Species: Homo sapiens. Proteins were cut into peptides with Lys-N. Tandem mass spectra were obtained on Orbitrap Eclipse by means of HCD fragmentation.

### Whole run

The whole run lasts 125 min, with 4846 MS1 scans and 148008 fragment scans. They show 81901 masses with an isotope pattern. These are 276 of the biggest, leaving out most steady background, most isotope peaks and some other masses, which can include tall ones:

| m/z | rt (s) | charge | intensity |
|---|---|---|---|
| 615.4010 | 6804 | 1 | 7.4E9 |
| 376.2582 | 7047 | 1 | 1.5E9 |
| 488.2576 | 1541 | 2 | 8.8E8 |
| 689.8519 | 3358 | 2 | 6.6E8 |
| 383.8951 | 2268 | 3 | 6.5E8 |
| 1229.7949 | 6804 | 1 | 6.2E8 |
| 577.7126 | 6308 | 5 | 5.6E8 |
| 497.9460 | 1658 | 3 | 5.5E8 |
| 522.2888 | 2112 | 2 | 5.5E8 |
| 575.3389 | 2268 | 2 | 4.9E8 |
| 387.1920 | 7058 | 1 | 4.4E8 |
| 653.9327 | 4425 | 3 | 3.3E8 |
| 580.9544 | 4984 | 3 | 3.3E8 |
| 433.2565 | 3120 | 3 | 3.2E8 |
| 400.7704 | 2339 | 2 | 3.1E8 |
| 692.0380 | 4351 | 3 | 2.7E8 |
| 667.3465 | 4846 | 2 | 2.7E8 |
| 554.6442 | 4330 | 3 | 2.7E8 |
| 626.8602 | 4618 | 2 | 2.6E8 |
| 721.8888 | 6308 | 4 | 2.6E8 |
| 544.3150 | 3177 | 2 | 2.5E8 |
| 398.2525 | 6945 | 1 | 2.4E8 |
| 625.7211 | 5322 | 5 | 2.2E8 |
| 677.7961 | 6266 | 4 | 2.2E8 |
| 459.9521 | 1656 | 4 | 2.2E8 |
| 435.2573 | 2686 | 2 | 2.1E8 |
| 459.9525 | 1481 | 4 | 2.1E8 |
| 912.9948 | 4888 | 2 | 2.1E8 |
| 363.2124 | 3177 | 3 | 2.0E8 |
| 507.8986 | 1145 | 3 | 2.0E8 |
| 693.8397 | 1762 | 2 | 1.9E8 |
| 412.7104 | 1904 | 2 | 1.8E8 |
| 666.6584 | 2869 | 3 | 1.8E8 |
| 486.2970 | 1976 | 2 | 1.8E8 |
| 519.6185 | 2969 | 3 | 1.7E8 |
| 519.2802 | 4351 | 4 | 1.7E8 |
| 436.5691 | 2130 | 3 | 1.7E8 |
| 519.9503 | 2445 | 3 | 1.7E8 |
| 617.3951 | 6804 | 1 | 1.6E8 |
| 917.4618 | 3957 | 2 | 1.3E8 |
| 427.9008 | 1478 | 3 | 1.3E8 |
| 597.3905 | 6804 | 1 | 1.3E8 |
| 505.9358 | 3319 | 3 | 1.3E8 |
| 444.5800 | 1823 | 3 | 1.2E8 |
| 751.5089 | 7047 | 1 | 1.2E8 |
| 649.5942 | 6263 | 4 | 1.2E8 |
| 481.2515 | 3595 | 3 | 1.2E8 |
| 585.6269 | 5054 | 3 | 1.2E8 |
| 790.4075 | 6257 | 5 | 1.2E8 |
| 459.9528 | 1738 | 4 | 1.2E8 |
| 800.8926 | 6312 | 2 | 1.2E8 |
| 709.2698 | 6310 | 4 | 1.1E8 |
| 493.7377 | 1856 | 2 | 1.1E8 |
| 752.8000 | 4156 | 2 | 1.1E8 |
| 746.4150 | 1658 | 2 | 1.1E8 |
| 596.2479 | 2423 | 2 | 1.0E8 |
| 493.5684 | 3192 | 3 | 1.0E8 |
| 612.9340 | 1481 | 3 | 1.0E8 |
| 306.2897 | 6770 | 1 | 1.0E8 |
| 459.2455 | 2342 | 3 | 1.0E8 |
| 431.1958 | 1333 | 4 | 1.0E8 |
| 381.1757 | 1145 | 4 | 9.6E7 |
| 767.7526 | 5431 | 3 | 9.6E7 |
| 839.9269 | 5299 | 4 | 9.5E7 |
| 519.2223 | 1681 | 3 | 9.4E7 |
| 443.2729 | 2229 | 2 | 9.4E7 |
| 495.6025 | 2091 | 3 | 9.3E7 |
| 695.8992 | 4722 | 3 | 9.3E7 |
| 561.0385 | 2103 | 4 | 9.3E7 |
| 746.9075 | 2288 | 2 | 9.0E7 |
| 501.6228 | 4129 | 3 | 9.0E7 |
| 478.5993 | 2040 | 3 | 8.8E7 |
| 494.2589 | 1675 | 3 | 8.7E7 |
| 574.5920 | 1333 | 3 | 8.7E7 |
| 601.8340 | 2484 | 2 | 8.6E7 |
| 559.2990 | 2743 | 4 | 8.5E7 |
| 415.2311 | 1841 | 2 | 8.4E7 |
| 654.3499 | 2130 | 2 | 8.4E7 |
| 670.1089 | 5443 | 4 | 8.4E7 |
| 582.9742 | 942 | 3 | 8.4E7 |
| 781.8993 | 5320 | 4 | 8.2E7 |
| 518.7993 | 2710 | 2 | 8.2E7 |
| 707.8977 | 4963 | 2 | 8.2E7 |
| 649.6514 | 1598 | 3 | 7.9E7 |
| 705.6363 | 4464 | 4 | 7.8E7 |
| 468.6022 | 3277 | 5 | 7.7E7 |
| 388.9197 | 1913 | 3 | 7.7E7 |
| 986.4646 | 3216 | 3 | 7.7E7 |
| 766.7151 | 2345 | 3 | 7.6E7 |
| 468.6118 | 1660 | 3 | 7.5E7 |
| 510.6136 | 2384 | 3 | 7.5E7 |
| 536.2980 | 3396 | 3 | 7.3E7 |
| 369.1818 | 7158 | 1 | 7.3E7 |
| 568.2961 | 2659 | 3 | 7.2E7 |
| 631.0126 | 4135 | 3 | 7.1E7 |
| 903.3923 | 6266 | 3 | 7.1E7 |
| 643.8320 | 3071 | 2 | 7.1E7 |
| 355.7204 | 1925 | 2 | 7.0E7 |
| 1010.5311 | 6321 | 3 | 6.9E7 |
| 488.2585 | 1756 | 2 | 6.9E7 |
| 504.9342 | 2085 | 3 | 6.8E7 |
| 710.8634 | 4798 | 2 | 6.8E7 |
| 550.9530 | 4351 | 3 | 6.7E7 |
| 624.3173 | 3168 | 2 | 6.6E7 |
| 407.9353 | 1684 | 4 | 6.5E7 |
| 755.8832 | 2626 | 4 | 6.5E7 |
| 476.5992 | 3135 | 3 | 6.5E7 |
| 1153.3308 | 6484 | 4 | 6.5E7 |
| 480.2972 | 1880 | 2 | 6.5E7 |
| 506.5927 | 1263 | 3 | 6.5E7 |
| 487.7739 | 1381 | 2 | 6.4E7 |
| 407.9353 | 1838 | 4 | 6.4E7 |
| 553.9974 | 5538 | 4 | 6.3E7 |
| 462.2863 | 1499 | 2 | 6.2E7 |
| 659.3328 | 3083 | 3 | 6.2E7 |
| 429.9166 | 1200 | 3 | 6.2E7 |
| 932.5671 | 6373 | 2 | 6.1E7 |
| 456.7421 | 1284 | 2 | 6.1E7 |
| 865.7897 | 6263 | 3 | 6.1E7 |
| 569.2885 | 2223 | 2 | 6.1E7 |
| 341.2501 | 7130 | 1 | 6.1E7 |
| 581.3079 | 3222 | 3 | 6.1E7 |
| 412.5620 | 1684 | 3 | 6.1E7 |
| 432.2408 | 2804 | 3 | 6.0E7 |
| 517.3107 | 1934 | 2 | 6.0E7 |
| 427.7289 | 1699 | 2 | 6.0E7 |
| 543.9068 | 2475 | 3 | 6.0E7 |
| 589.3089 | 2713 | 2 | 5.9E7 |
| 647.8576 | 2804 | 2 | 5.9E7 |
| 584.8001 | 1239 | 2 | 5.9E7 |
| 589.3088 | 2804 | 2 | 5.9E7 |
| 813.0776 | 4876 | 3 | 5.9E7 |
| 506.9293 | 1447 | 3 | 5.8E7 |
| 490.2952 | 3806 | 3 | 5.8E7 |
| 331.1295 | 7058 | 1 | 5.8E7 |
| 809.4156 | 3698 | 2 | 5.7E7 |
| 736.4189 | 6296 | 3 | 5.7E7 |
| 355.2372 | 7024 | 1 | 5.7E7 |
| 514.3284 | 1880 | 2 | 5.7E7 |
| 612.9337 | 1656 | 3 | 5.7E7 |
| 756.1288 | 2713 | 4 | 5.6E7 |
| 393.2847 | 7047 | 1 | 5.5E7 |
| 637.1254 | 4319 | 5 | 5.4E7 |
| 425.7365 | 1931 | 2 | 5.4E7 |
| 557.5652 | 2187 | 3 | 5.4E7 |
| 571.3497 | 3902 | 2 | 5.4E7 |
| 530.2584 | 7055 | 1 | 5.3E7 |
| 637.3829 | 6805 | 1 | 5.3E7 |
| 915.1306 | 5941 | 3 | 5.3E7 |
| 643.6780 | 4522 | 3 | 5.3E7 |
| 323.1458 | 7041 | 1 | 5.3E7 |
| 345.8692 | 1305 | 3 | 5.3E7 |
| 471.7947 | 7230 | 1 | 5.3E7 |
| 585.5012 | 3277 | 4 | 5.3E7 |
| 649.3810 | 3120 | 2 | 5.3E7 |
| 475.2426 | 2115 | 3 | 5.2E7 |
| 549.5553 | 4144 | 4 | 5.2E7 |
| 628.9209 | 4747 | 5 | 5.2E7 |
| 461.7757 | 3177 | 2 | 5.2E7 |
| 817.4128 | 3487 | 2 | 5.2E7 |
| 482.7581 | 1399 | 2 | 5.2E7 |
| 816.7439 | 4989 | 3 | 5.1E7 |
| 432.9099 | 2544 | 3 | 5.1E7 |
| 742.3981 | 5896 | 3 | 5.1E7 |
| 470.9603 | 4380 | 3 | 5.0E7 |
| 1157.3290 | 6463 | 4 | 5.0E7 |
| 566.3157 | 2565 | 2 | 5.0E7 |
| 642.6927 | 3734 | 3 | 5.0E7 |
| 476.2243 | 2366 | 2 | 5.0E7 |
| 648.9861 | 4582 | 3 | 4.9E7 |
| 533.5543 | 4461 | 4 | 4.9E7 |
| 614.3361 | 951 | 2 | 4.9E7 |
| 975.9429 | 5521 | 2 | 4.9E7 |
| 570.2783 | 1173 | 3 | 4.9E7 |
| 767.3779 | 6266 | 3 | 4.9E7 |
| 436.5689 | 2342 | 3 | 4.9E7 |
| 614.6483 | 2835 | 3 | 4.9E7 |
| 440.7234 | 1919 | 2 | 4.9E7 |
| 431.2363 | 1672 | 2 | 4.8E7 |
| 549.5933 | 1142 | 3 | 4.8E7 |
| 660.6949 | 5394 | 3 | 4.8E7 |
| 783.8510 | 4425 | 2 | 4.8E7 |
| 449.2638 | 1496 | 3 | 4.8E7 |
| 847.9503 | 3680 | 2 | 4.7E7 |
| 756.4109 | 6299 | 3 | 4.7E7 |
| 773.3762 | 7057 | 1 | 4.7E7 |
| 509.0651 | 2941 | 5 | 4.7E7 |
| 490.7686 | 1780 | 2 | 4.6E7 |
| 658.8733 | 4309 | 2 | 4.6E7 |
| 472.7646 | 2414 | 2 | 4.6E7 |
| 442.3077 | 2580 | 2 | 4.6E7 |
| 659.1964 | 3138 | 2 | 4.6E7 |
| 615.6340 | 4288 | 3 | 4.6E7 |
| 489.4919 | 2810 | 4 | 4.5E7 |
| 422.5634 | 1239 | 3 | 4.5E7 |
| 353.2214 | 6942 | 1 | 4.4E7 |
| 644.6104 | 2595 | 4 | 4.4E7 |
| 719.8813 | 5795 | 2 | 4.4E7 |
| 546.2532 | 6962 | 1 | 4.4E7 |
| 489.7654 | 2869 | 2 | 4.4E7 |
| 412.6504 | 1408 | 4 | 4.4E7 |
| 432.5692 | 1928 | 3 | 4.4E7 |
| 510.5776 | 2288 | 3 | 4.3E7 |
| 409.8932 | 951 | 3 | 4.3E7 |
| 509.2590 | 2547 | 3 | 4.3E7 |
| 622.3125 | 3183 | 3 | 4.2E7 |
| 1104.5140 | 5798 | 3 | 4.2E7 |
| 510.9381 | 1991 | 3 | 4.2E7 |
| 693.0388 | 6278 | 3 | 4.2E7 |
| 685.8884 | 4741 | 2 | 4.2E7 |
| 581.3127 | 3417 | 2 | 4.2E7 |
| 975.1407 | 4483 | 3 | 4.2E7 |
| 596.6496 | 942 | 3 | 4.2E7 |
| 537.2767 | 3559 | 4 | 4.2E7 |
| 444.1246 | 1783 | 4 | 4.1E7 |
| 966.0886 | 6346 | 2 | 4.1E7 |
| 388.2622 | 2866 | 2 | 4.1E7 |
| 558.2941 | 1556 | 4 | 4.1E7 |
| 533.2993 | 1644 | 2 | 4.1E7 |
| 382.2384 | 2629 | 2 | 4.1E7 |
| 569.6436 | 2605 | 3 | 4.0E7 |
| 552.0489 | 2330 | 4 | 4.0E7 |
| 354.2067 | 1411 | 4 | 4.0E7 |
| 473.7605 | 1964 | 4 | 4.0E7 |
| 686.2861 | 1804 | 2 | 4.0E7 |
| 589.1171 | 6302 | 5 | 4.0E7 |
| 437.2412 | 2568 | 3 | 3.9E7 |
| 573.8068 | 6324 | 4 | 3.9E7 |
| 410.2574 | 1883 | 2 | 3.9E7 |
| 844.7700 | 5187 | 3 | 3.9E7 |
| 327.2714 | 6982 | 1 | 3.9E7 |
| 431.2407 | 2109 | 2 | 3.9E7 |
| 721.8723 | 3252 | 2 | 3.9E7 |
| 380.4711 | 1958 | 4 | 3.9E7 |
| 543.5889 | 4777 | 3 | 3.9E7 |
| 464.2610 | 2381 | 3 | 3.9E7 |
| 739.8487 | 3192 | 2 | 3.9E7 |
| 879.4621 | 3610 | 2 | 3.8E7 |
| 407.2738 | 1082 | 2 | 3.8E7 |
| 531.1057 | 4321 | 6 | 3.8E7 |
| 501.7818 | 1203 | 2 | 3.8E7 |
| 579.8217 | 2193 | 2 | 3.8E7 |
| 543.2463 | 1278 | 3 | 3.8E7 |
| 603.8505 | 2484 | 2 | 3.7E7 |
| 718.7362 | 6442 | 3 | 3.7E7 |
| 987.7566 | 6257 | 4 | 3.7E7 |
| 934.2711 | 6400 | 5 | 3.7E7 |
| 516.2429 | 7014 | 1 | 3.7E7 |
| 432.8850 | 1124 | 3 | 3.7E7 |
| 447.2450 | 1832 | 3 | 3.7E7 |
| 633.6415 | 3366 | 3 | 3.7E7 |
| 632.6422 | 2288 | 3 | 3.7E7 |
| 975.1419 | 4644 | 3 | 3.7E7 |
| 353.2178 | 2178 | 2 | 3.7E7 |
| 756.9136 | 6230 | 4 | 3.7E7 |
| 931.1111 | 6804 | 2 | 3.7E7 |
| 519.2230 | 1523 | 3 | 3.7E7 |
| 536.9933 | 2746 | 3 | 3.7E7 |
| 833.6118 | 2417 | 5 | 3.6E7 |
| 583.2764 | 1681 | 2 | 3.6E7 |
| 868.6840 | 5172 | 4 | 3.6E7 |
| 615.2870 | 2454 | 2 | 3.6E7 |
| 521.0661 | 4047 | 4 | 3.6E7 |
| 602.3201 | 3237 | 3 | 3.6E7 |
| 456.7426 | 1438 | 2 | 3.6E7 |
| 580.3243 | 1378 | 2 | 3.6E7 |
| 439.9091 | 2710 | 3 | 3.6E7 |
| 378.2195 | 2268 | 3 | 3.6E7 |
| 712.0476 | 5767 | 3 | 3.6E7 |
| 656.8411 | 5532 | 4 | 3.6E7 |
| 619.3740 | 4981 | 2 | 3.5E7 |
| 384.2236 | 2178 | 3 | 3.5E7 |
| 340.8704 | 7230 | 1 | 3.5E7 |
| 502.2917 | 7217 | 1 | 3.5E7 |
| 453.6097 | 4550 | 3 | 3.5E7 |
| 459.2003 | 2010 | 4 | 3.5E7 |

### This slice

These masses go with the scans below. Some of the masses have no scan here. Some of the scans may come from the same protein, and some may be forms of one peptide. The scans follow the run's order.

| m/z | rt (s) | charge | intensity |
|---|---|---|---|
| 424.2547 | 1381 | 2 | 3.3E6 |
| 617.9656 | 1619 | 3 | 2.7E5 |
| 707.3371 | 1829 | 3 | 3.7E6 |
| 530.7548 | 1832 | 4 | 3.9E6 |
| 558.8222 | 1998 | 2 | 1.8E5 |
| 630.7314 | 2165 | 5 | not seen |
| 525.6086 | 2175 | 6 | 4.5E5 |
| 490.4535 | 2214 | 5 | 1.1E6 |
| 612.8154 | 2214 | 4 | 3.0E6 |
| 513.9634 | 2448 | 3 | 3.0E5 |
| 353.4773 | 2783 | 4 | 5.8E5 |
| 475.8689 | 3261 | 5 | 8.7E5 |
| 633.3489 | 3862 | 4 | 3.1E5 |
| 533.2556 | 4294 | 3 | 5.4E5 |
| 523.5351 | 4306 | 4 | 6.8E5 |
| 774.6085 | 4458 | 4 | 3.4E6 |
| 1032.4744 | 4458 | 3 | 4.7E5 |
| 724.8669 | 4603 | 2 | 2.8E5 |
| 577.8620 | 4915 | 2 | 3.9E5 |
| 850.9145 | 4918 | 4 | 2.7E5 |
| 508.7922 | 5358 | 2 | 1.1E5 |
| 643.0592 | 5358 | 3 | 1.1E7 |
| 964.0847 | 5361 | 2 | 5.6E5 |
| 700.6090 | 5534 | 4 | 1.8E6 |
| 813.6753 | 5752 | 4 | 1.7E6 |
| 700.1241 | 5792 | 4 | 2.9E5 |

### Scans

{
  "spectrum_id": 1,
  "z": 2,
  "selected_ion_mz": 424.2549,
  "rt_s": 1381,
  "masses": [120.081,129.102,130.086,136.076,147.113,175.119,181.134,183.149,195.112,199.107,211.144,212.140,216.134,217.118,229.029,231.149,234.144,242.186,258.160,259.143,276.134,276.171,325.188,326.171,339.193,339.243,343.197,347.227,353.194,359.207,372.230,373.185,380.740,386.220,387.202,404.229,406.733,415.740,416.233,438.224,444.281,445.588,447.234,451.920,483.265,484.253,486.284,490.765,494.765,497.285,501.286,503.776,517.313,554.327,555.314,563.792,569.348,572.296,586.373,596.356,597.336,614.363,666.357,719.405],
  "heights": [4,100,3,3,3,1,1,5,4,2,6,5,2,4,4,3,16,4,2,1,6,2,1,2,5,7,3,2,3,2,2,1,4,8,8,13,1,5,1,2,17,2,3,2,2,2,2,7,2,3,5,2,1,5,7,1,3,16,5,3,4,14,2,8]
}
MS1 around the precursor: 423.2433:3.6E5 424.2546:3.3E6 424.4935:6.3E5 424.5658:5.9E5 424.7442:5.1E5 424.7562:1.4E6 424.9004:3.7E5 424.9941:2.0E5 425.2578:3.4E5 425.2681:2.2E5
Marked peaks:
mz,ion
129.102,y1-H2O
444.281,y4
234.144,y2
614.363,b5
404.229,b3
387.202,b3-NH3
386.220,b3-H2O
719.405,y6
555.314,y5-NH3
554.327,y5-H2O
415.740,precursor-NH3(2+)
501.286,b4
586.373,a5
597.336,b5-NH3
217.118,y2-NH3
120.081,imm F
147.113,y1
596.356,b5-H2O
130.086,y1-NH3
484.253,b4-NH3
276.171,b2
216.134,y2-H2O
258.160,b2-H2O
347.227,y3
483.265,b4-H2O
373.185,FQP internal
259.143,b2-NH3
ID: KFQPLSK (confidence 75%); alternatively KFQPLKS (confidence 15%)
Another sequence also explains some of the peaks.

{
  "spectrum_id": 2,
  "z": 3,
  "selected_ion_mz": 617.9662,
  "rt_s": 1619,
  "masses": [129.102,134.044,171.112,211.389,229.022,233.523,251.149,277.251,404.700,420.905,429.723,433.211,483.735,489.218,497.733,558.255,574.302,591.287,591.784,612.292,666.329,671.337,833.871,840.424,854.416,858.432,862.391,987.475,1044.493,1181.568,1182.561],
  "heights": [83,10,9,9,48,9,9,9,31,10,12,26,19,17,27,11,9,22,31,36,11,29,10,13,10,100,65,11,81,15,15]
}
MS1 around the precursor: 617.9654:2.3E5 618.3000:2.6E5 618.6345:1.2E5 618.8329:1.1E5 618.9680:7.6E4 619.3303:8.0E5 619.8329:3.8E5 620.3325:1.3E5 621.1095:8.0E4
Marked peaks:
mz,ion
858.432,y7
1044.493,y9
862.391,y15(2+)
612.292,precursor-NH3(3+)
404.700,b7(2+)
591.784,y10(2+) isotope
671.337,b6
497.733,b9(2+)
433.211,b8(2+)
591.287,y10(2+)
489.218,b9-NH3(2+)
1182.561,y10 isotope
1181.568,y10
840.424,y7-H2O
429.723,y7(2+)
987.475,y8
666.329,b12-NH3(2+)
558.255,b5
134.044,y1
251.149,LH internal
ID: KGDQELHGEPTRIQED (confidence 99%)
Protein: Cell adhesion molecule 3 (CADM3, Q8N126)

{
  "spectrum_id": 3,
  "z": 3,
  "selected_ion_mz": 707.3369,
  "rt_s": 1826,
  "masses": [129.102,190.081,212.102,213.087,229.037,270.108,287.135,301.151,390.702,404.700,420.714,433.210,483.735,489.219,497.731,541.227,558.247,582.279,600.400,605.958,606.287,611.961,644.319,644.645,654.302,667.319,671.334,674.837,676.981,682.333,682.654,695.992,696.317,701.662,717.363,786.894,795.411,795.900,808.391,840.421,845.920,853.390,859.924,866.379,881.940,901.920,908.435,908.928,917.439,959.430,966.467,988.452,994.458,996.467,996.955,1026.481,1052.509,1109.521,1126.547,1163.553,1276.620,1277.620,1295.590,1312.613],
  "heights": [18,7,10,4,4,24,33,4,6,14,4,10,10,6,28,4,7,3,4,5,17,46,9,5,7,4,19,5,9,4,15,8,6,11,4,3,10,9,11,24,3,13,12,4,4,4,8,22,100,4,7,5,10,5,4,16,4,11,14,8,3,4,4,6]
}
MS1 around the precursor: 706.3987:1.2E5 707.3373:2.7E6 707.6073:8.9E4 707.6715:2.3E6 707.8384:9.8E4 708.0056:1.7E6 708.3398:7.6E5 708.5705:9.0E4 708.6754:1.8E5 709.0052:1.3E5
Relative to scan 2, this peptide measures about 268.11 Da heavier. The peaks in common include that scan's b5, b6, b7(2+), b8(2+) and b9(2+). Shifted by that mass: that scan's y7 to 1126.547 (y10 here), y9 to 1312.613 (y12 here).
Marked peaks:
mz,ion
917.439,b16(2+)
287.135,y3
497.731,b9(2+)
270.108,y3-NH3
908.928,b16-NH3(2+)
671.334,b6
1126.547,y10
404.700,b7(2+)
859.924,b15(2+)
701.662,precursor-NH3(3+)
808.391,b7
1109.521,y10-NH3
212.102,PN internal
433.210,b8(2+)
795.411,b14(2+)
994.458,b9
908.435,b16-H2O(2+)
654.302,b6-NH3
966.467,a9
558.247,b5
190.081,y2
489.219,b9-NH3(2+)
1312.613,y12
674.837,b12(2+)
901.920,y16-NH3(2+)
301.151,b3
213.087,DP internal
541.227,b5-NH3
1295.590,y12-NH3
959.430,y17-NH3(2+)
786.894,b14-NH3(2+)
ID: KGDQELHGEPTRIQEDPNG (confidence 99%)
Protein: Cell adhesion molecule 3 (CADM3, Q8N126)

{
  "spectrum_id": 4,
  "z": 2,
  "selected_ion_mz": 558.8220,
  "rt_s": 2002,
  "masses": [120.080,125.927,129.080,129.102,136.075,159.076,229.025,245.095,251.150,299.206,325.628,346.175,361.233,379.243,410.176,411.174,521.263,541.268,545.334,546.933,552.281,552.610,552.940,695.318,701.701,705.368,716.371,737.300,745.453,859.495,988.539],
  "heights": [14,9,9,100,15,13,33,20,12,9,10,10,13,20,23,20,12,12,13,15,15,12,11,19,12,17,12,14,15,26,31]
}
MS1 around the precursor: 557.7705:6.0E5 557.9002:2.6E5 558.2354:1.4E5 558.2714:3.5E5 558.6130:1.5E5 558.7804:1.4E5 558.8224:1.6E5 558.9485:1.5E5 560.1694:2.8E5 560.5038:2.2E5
Marked peaks:
mz,ion
988.539,y9
859.495,y8
745.453,y7
545.334,y5
ID: KENSLAVRSL (confidence 90%)
Protein: Bone morphogenetic protein receptor type-2 (BMPR2, Q13873)

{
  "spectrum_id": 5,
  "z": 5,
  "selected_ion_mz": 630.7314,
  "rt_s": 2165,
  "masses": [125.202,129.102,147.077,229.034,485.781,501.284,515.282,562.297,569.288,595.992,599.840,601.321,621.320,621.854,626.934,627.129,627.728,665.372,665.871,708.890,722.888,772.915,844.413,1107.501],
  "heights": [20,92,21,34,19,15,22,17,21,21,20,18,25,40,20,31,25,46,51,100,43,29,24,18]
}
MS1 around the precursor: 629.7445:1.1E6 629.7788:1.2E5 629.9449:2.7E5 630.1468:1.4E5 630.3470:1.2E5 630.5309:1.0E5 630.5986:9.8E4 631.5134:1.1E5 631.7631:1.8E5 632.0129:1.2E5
Marked peaks:
mz,ion
708.890,y13(2+)
665.871,b12(2+)
665.372,y12(2+)
722.888,b13(2+)
621.854,y11(2+)
627.129,precursor-NH3(5+)
772.915,y14(2+)
844.413,y15-NH3(2+)
485.781,y8(2+)
ID: KSSLREKDTATLNC[Carbamidomethyl]QSSGSKPAARLTWR selected as M+1 (confidence 90%)
Protein: Cell adhesion molecule 3 (CADM3, Q8N126)

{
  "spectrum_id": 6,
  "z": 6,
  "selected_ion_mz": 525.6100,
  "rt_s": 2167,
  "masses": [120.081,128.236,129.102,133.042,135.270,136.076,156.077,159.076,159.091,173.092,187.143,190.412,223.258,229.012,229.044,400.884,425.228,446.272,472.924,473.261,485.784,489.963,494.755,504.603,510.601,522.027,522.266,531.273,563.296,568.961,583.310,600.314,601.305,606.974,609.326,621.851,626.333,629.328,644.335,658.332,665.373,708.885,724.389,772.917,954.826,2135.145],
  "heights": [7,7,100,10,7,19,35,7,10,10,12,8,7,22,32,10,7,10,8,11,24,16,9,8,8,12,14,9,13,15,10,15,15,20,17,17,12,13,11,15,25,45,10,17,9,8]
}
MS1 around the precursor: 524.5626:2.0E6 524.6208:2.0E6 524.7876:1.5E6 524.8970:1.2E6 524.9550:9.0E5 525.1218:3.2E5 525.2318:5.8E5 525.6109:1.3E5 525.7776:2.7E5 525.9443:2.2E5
Marked peaks:
mz,ion
708.885,y13(2+)
665.373,y12(2+)
485.784,y8(2+)
606.974,y16(3+)
772.917,y14(2+)
621.851,y11(2+)
609.326,b11(2+)
600.314,b11-H2O(2+)
568.961,y15(3+)
473.261,y13(3+) isotope
133.042,imm C(cam)
159.091,imm W
472.924,y13(3+)
ID: KSSLREKDTATLNC[Carbamidomethyl]QSSGSKPAARLTWR (confidence 90%)
Protein: Cell adhesion molecule 3 (CADM3, Q8N126)

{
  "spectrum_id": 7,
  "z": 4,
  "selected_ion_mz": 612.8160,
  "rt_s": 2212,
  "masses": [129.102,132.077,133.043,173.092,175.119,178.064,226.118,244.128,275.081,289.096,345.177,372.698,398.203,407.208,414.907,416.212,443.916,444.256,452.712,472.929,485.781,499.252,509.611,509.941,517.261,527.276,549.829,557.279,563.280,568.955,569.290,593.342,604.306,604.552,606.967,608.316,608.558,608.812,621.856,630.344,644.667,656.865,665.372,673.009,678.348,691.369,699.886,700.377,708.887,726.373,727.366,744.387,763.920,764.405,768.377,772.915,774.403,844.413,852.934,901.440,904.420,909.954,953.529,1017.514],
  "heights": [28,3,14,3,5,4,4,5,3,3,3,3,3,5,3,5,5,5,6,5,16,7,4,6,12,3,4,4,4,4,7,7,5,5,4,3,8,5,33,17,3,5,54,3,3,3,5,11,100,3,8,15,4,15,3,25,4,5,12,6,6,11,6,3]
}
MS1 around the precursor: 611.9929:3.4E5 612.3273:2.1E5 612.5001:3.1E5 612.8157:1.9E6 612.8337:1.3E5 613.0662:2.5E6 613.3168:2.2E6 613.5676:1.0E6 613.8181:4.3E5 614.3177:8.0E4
Relative to scan 6, the neutral mass is about 700.38 Da lighter. The peaks in common include scan 6's y8(2+), y11(2+), y12(2+), y13(2+), y13(3+), y14(2+), y15(3+) and y16(3+).
Marked peaks:
mz,ion
708.887,y13(2+)
665.372,y12(2+)
621.856,y11(2+)
772.915,y14(2+)
630.344,b6
485.781,y8(2+)
764.405,y14-NH3(2+)
744.387,b7
133.043,imm C(cam)
852.934,y15(2+)
517.261,b5
700.377,y13-NH3(2+)
909.954,y16(2+)
608.558,precursor-NH3(4+)
727.366,b7-NH3
593.342,y10(2+)
569.290,y15(3+) isotope
499.252,b5-H2O
953.529,y8-NH3
452.712,b8(2+)
901.440,y16-NH3(2+)
904.420,b8
608.812,precursor-NH3(4+) isotope
244.128,b2
416.212,b4
844.413,y15-NH3(2+)
699.886,y13-H2O(2+)
175.119,y1
443.916,y12(3+)
656.865,y12-NH3(2+)
472.929,y13(3+)
763.920,y14-H2O(2+)
226.118,b2-H2O
606.967,y16(3+)
568.955,y15(3+)
549.829,y9(2+)
289.096,C[Carbamidomethyl]Q internal
345.177,b3
644.667,y17(3+)
678.348,y18(3+)
608.316,precursor-H2O(4+)
398.203,b4-H2O
414.907,y11(3+)
372.698,b7(2+)
173.092,b3(2+)
275.081,NC[Carbamidomethyl] internal
726.373,b7-H2O
ID: KDTATLNC[Carbamidomethyl]QSSGSKPAARLTWR (confidence 99%)
Protein: Cell adhesion molecule 3 (CADM3, Q8N126)

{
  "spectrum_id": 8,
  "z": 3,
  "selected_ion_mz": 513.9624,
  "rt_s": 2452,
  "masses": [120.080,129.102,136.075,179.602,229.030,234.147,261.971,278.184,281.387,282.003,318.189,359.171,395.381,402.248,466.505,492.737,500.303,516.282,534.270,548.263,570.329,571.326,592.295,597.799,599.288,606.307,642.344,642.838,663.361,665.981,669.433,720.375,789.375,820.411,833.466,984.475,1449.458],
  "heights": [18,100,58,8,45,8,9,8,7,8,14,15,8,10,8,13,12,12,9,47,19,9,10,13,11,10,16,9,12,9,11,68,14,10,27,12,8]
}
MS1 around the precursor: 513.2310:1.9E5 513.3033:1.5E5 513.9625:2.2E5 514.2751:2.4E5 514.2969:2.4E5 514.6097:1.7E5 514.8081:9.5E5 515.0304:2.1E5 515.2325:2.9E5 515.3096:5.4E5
Marked peaks:
mz,ion
129.102,b2(2+)
720.375,y7
833.466,y8
120.080,imm F
642.344,y13(2+)
516.282,y5
663.361,y6
402.248,y4
ID: KKPPGAQLGFNIRGG (confidence 90%)
Protein: PDZ domain-containing protein 11 (PDZD11, Q5EBL8)

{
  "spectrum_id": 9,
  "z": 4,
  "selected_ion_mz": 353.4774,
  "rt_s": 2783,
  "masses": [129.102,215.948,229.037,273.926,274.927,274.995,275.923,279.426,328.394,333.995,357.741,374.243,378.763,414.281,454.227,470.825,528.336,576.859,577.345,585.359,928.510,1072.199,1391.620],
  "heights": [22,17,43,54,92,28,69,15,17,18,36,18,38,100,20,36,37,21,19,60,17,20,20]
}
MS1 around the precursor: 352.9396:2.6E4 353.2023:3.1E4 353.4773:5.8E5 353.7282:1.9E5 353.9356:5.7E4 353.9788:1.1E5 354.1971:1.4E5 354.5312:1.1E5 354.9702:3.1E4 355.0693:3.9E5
Marked peaks:
mz,ion
414.281,y7(2+)
585.359,y10(2+)
528.336,y9(2+)
357.741,y6(2+)
470.825,y8(2+)
454.227,b4-NH3
ID: KLNDLIKRARLA (confidence 90%)
Protein: EH domain-containing protein 3 (EHD3, Q9NZN3) (or a close relative)

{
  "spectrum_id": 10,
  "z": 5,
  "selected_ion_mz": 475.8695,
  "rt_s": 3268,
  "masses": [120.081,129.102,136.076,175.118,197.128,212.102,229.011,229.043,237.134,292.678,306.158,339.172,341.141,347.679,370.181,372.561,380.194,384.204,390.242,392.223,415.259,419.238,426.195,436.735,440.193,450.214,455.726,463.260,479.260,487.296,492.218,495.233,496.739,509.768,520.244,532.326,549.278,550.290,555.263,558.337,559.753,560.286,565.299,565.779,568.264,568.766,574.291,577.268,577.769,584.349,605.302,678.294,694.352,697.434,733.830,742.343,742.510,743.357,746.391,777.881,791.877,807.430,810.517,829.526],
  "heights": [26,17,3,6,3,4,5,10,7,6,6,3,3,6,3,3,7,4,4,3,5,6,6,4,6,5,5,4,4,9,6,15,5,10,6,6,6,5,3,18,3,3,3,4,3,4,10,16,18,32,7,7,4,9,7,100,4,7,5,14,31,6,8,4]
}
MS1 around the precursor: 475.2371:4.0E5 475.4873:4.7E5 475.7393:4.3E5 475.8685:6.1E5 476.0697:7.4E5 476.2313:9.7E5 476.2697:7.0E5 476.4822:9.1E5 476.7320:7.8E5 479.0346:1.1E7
Marked peaks:
mz,ion
584.349,y5
558.337,y10(2+)
574.291,b10(2+)
509.768,b9(2+)
697.434,y6
487.296,y4
810.517,y7
380.194,HEL internal
807.430,b7
175.118,y1
347.679,b6(2+)
419.238,LPAH internal
306.158,PAH internal
532.326,PAHLL internal
292.678,y5(2+)
694.352,b6
565.779,b10-NH3(2+)
390.242,y3
372.561,y10(3+)
565.299,b5
ID: KLEGHELPNELPAHLLPPSKR (confidence 99%)
Protein: EH domain-containing protein 3 (EHD3, Q9NZN3)

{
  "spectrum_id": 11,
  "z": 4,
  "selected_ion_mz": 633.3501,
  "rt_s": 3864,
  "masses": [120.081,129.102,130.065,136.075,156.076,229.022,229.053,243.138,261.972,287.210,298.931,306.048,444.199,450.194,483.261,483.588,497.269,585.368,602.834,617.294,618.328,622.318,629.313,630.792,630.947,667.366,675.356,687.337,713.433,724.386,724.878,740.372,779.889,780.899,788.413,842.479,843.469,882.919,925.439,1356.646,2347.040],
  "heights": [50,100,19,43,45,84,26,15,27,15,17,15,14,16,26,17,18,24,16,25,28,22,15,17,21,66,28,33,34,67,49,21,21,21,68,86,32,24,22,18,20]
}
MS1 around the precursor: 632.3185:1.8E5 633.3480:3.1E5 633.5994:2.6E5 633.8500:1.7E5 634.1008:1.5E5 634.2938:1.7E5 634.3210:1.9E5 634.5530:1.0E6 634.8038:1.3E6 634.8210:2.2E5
Marked peaks:
mz,ion
842.479,y7
788.413,b13(2+)
724.386,b12(2+)
667.366,b11(2+)
713.433,y6
483.261,b12(3+)
585.368,y5
779.889,b13-NH3(2+)
602.834,b10(2+)
ID: KEVHQERIALENQLEQLRPVT (confidence 90%)
Protein: RalBP1-associated Eps domain-containing protein 2 (REPS2, Q8NFH8)

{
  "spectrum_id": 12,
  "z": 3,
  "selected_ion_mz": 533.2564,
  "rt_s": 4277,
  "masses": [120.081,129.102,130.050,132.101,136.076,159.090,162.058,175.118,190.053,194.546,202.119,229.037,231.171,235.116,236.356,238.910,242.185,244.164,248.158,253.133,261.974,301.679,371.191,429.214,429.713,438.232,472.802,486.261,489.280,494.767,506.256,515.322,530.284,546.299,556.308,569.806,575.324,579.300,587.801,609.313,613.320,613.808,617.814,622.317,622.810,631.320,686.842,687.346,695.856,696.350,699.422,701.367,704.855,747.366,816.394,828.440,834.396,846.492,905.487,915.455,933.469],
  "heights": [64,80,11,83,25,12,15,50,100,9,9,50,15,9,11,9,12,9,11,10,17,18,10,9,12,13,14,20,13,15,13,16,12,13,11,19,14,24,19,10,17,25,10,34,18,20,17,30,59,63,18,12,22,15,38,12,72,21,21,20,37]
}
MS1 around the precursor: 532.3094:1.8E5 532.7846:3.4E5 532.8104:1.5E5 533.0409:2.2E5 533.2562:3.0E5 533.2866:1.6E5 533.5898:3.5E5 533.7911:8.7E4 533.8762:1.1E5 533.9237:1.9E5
Marked peaks:
mz,ion
190.053,b1
120.081,imm F
696.350,y11-NH3(2+)
695.856,y11-H2O(2+)
175.118,y1
622.317,y10-H2O(2+)
579.300,y9-NH3(2+)
704.855,y11(2+)
631.320,y10(2+)
486.261,y8-NH3(2+)
587.801,y9(2+)
301.679,y4(2+)
622.810,y10-NH3(2+)
494.767,y8(2+)
162.058,a1
438.232,y7(2+)
429.713,y7-NH3(2+)
159.090,imm W
244.164,y3(2+)
429.214,y7-H2O(2+)
ID: [Acetyl]-M[Oxidation]FSWLGTDDRRR (confidence 99%)
Protein: EH domain-containing protein 3 (EHD3, Q9NZN3)

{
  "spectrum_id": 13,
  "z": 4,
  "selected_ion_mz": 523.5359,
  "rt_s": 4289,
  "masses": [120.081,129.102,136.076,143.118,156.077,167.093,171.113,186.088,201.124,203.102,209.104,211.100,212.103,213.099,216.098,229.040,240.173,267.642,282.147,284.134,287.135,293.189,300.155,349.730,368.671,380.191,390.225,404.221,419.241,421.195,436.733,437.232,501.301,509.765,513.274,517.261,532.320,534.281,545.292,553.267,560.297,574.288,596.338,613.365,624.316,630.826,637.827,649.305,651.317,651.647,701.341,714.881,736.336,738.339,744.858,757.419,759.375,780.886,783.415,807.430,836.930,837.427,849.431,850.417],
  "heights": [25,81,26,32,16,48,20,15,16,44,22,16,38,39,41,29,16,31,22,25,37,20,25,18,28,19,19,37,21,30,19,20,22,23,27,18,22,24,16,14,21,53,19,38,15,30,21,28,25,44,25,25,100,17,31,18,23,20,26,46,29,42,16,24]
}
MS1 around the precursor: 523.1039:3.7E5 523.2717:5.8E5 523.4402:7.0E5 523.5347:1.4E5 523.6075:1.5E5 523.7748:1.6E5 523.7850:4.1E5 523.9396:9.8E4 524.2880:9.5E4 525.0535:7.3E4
Against scan 10, this peptide measures about 284.20 Da lighter. Shared peaks include scan 10's b7, b9(2+) and b10(2+). Shifted by that mass: that scan's y4 to 203.102 (y2 here), y5 to 300.155 (y3 here).
Marked peaks:
mz,ion
574.288,b10(2+)
807.430,b7
203.102,y2
404.221,b7(2+)
630.826,b11(2+)
783.415,b14(2+)
300.155,y3
714.881,b13(2+)
509.765,b9(2+)
282.147,y3-H2O
560.297,b15(3+)
ID: KLEGHELPNELPAHLLPPS (confidence 99%)
Protein: EH domain-containing protein 3 (EHD3, Q9NZN3)

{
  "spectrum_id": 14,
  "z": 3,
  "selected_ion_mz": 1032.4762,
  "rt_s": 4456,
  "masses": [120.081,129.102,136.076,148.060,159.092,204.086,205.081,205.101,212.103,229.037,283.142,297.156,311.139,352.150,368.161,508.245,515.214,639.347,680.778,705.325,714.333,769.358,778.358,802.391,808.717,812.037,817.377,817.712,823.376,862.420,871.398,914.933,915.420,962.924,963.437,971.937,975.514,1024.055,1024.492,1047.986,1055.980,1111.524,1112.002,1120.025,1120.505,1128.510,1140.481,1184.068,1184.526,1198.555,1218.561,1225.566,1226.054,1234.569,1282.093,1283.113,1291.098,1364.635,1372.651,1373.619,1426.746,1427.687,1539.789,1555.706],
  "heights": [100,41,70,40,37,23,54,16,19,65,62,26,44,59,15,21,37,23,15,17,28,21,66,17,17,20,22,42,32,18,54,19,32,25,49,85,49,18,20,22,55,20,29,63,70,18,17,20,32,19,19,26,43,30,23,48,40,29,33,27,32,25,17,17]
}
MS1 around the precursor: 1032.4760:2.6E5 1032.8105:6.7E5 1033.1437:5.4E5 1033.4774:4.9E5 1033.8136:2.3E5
Marked peaks:
mz,ion
120.081,imm F
971.937,b16(2+)
136.076,imm Y
778.358,b13(2+)
1120.025,b19(2+)
283.142,NPA internal
352.150,y3
1055.980,b18(2+)
871.398,b14(2+)
205.081,y2
963.437,b16-NH3(2+)
311.139,YF internal
1226.054,b21-NH3(2+)
1291.098,b22(2+)
148.060,y1
159.092,imm W
515.214,y4
1372.651,b23(2+)
1234.569,b21(2+)
714.333,b12(2+)
1225.566,b21-H2O(2+)
297.156,PAQ internal
962.924,b16-H2O(2+)
639.347,PAQQTL internal
1282.093,b22-H2O(2+)
769.358,b13-H2O(2+)
212.103,NP internal
1555.706,b13
705.325,b12-H2O(2+)
368.161,YFG internal
ID: KC[Carbamidomethyl]QVKDHEDSSLQWSNPAQQTLYFGE (confidence 90%)
Protein: Cell adhesion molecule 3 (CADM3, Q8N126)

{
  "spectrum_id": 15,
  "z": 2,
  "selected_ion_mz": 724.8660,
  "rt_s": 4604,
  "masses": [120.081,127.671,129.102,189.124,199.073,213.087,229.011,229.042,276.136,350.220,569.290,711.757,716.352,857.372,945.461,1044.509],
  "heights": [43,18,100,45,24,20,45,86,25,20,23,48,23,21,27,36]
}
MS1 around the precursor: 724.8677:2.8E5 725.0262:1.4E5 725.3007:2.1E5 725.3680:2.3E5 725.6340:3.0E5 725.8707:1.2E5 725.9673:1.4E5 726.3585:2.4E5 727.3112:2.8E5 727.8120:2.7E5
Marked peaks:
mz,ion
189.124,y2
120.081,imm F
945.461,b8
569.290,b5
716.352,b6
ID: KDPEVFQTVSEGL (confidence 90%)
Protein: EH domain-containing protein 3 (EHD3, Q9NZN3)

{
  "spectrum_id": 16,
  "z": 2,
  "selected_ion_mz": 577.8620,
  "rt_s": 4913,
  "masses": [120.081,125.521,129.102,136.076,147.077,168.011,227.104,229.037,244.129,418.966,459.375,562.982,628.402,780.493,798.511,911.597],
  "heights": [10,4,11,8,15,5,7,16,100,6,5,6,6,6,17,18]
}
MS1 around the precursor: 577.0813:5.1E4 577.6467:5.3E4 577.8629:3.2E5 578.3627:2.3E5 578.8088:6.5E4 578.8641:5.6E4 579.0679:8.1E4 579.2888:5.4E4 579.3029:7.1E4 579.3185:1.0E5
Marked peaks:
mz,ion
244.129,y2
911.597,b9
798.511,b8
147.077,y1
227.104,y2-NH3
780.493,b8-H2O
628.402,b6
ID: KSLVTVLGIPQ (confidence 90%)
Protein: Cell adhesion molecule 3 (CADM3, Q8N126)

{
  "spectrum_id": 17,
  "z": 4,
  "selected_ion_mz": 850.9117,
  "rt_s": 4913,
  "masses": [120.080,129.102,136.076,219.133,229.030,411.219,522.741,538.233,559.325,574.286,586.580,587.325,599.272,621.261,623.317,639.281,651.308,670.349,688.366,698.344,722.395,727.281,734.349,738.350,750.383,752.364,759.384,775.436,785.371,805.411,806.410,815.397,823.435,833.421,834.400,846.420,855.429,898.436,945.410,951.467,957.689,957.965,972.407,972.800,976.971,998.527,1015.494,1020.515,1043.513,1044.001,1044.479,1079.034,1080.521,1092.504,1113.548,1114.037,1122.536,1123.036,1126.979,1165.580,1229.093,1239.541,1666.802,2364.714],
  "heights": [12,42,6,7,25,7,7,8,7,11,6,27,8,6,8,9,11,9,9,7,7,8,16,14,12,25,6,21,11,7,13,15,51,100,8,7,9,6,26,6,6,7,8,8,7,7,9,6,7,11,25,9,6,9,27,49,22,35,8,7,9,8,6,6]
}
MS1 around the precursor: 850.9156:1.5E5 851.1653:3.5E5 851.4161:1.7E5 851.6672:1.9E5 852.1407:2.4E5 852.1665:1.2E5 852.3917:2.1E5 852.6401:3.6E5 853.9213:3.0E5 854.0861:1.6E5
Marked peaks:
mz,ion
1114.037,b21-NH3(2+)
1123.036,b21(2+) isotope
1113.548,b21-H2O(2+)
945.410,y8
1044.479,y9
1122.536,b21(2+)
120.080,imm F
785.371,y7
1079.034,b20(2+)
599.272,y5
972.800,b27(3+)
1043.513,b19(2+)
219.133,y2
522.741,y9(2+)
846.420,precursor-H2O(4+)
698.344,y6
559.325,b5-H2O
ID: KTFTVSSSVTFQVTREDDGASIVC[Carbamidomethyl]SVNHESL (confidence 90%)
Protein: Cell adhesion molecule 3 (CADM3, Q8N126)

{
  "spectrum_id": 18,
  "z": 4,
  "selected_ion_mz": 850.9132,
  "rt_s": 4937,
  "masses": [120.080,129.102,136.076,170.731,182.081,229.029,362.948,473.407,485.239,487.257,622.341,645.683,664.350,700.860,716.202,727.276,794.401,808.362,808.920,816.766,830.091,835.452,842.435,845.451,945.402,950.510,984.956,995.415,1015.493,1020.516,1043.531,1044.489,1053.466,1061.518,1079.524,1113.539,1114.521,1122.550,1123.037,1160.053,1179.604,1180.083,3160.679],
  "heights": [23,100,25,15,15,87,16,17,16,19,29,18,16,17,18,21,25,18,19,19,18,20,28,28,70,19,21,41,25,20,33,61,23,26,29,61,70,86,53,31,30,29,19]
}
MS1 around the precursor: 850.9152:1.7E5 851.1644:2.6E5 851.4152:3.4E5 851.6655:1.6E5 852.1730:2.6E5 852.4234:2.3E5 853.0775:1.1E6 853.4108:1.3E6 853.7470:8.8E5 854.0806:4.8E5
Same precursor as scan 17 and at about the same time. The peaks in common include that scan's b19(2+), b21(2+), y8 and y9.
Marked peaks:
mz,ion
1122.550,b21(2+)
945.402,y8
1044.489,y9
1113.539,b21-H2O(2+)
1043.531,b19(2+)
1061.518,b29(3+)
120.080,imm F
835.452,b15(2+)
485.239,y4
ID: KTFTVSSSVTFQVTREDDGASIVC[Carbamidomethyl]SVNHESL (confidence 60%)
Protein: Cell adhesion molecule 3 (CADM3, Q8N126), if the peptide is right

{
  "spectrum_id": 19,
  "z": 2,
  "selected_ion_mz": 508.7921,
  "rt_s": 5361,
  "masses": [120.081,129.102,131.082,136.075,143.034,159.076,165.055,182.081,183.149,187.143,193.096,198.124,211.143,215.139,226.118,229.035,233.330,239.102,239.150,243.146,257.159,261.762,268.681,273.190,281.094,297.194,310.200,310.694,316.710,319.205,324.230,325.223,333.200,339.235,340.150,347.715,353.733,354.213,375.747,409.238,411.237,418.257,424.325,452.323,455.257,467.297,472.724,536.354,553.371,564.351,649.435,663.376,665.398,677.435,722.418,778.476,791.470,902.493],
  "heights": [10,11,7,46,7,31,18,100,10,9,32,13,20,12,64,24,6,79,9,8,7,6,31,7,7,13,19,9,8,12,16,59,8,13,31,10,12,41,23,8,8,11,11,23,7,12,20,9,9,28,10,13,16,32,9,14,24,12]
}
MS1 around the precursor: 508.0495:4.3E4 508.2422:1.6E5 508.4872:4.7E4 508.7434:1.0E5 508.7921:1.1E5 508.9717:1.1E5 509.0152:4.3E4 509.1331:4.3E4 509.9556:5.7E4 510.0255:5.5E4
Marked peaks:
mz,ion
182.081,y1
239.102,y2
226.118,b2
136.075,imm Y
354.213,b3
677.435,b6
340.150,y3
159.076,TG internal
564.351,b5
791.470,y7
452.323,KPII internal
211.143,PI internal
324.230,PII internal
778.476,b7
663.376,y6
198.124,a2
902.493,y8-NH3
215.139,IT internal
467.297,QKPI internal
418.257,b8(2+)
183.149,PI-CO internal
649.435,a6
536.354,a5
187.143,IT-CO internal
257.159,QK internal
131.082,TG-CO internal
ID: PQKPIITGY (confidence 99%)
Protein: Cell adhesion molecule 3 (CADM3, Q8N126)

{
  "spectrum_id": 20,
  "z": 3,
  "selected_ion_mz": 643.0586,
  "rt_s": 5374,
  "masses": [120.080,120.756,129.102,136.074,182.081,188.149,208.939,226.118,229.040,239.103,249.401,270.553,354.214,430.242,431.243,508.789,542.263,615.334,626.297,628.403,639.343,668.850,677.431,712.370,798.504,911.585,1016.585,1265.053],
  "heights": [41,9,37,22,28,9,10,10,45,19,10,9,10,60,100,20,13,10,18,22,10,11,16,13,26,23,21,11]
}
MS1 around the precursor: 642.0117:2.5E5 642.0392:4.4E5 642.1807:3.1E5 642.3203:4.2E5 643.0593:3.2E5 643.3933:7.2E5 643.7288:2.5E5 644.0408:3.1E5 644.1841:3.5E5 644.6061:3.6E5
Against scan 16, the neutral mass is about 772.44 Da heavier. Recurring here: scan 16's b6, b8 and b9. Moved by the same mass: that scan's y2 to 1016.585 (y9 here).
Marked peaks:
mz,ion
182.081,y1
798.504,b8
911.585,b9
136.074,imm Y
628.403,b6
1016.585,y9
508.789,y9(2+)
239.103,y2
677.431,PQKPII internal
354.214,PQK internal
ID: KSLVTVLGIPQKPIITGY (confidence 90%)
Protein: Cell adhesion molecule 3 (CADM3, Q8N126)

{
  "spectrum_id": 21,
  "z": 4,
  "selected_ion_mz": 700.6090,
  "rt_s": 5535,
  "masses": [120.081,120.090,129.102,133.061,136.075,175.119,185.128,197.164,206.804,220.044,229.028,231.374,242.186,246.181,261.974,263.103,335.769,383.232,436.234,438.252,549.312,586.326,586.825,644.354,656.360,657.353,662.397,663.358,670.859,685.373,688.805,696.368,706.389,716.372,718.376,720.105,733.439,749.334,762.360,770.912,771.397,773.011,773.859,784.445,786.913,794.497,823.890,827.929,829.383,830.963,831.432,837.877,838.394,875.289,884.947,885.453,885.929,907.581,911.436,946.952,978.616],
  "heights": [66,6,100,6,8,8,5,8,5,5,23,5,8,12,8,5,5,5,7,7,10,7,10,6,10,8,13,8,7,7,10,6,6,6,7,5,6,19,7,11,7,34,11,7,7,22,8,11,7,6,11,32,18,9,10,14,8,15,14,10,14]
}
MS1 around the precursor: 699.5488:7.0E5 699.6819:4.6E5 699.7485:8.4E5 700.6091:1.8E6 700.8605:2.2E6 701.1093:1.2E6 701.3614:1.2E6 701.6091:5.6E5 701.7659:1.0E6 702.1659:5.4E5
Marked peaks:
mz,ion
120.081,imm F
837.877,b15(2+)
794.497,y7
907.581,y8
978.616,y9
246.181,y2
656.360,b6
242.186,b2
829.383,b15-NH3(2+)
685.373,y12(2+)
784.445,b7
696.368,precursor-NH3(4+)
ID: KLADIDKDGMLDDDEFALANHLIKV (confidence 90%)
Protein: EH domain-containing protein 3 (EHD3, Q9NZN3)

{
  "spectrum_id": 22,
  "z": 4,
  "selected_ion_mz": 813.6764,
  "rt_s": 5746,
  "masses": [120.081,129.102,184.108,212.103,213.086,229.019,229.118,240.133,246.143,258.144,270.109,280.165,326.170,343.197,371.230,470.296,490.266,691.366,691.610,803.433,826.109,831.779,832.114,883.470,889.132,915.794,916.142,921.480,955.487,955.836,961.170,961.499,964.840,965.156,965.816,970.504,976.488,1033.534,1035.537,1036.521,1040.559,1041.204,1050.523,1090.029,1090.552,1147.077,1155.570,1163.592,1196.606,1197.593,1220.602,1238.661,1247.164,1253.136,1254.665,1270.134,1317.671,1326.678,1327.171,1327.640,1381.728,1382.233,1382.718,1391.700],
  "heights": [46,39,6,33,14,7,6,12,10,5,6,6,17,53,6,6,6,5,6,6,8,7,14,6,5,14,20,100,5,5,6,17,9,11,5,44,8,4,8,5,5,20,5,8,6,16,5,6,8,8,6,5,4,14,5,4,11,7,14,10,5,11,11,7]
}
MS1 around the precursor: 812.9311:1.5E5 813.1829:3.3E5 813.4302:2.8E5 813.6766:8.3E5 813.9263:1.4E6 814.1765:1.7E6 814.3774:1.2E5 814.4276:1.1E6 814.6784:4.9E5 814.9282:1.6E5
Marked peaks:
mz,ion
921.480,b24(3+)
343.197,y3
120.081,imm F
970.504,b25(3+)
212.103,PN internal
326.170,y3-NH3
961.499,y25(3+) isotope
832.114,b21(3+) isotope
240.133,b2-H2O
1382.233,b24(2+) isotope
246.143,y2
831.779,b21(3+)
1391.700,y24(2+)
371.230,b3
270.109,PGD internal
470.296,b4
184.108,PN-CO internal
961.170,y25(3+)
490.266,y4
229.118,y2-NH3
1238.661,b21-NH3(2+)
258.144,b2
1381.728,b24(2+)
1247.164,b21(2+)
ID: KELVNNLAEIYGRIEREHQISPGDFPNL (confidence 90%)
Protein: EH domain-containing protein 3 (EHD3, Q9NZN3)

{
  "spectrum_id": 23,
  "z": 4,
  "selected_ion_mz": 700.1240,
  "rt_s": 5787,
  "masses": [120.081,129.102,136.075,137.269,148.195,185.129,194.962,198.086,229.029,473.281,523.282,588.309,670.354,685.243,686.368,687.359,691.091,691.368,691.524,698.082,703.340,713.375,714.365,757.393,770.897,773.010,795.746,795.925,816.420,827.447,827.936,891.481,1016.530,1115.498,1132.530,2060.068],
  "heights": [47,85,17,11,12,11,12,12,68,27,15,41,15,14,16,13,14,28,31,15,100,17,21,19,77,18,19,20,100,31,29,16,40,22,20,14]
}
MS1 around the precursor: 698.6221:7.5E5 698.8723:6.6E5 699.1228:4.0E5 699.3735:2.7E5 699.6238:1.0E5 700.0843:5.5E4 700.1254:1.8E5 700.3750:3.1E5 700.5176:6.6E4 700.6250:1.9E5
Marked peaks:
mz,ion
703.340,y6
816.420,y7
770.897,b14(2+)
588.309,y5
1016.530,y9
827.447,b15(2+)
473.281,y4
1115.498,b10
714.365,b13(2+)
757.393,b7
891.481,b16(2+)
670.354,b6
185.129,IA internal
ID: KLNQEGSDNEKIALLQSLLDDANLR (confidence 90%)
Protein: Protein Hook homolog 3 (HOOK3, Q86VS8)

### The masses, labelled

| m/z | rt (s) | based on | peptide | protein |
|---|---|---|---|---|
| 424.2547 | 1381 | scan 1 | KFQPLSK (uncertain) | - |
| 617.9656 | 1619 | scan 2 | KGDQELHGEPTRIQED | CADM3 |
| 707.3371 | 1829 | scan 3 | KGDQELHGEPTRIQEDPNG | CADM3 |
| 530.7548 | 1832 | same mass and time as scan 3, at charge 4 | KGDQELHGEPTRIQEDPNG | CADM3 |
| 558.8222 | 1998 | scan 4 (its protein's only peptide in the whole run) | KENSLAVRSL | BMPR2 (rests on one peptide) |
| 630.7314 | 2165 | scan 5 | KSSLREKDTATLNC[Carbamidomethyl]QSSGSKPAARLTWR selected as M+1 | CADM3 |
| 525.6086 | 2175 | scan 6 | KSSLREKDTATLNC[Carbamidomethyl]QSSGSKPAARLTWR | CADM3 |
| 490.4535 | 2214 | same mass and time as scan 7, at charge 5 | KDTATLNC[Carbamidomethyl]QSSGSKPAARLTWR | CADM3 |
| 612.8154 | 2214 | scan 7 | KDTATLNC[Carbamidomethyl]QSSGSKPAARLTWR | CADM3 |
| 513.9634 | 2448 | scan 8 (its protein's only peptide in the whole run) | KKPPGAQLGFNIRGG | PDZD11 (rests on one peptide) |
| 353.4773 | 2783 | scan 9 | KLNDLIKRARLA | EHD3 (or a close relative) |
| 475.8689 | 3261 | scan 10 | KLEGHELPNELPAHLLPPSKR | EHD3 |
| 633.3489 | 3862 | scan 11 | KEVHQERIALENQLEQLRPVT | REPS2 |
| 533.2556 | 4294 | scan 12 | [Acetyl]-M[Oxidation]FSWLGTDDRRR | EHD3 |
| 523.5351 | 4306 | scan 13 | KLEGHELPNELPAHLLPPS | EHD3 |
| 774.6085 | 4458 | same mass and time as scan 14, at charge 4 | KC[Carbamidomethyl]QVKDHEDSSLQWSNPAQQTLYFGE | CADM3 |
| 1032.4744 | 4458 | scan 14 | KC[Carbamidomethyl]QVKDHEDSSLQWSNPAQQTLYFGE | CADM3 |
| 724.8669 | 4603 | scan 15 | KDPEVFQTVSEGL | EHD3 |
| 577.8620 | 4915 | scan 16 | KSLVTVLGIPQ | CADM3 |
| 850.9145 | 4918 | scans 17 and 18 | KTFTVSSSVTFQVTREDDGASIVC[Carbamidomethyl]SVNHESL | CADM3 |
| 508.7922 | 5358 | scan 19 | PQKPIITGY | CADM3 |
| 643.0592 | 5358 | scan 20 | KSLVTVLGIPQKPIITGY | CADM3 |
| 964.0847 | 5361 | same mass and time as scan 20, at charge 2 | KSLVTVLGIPQKPIITGY | CADM3 |
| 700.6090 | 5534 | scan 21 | KLADIDKDGMLDDDEFALANHLIKV | EHD3 |
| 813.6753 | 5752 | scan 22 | KELVNNLAEIYGRIEREHQISPGDFPNL | EHD3 |
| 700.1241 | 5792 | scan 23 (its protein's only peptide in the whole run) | KLNQEGSDNEKIALLQSLLDDANLR | HOOK3 (rests on one peptide) |

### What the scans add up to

- Scans 2, 3, 5, 6, 7, 14, 16, 17, 19 and 20: 9 peptides of Cell adhesion molecule 3 (CADM3, Q8N126). These scans cover residues 49-74 and 121-216 of its 398 residues. Scan 18 may belong here too.
- Scans 9, 10, 12, 13, 15, 21 and 22: 7 peptides of EH domain-containing protein 3 (EHD3, Q9NZN3). These scans cover residues 1-25, 293-304, 329-356 and 486-531 of its 535 residues. 1 of the peptides could also come from a close relative.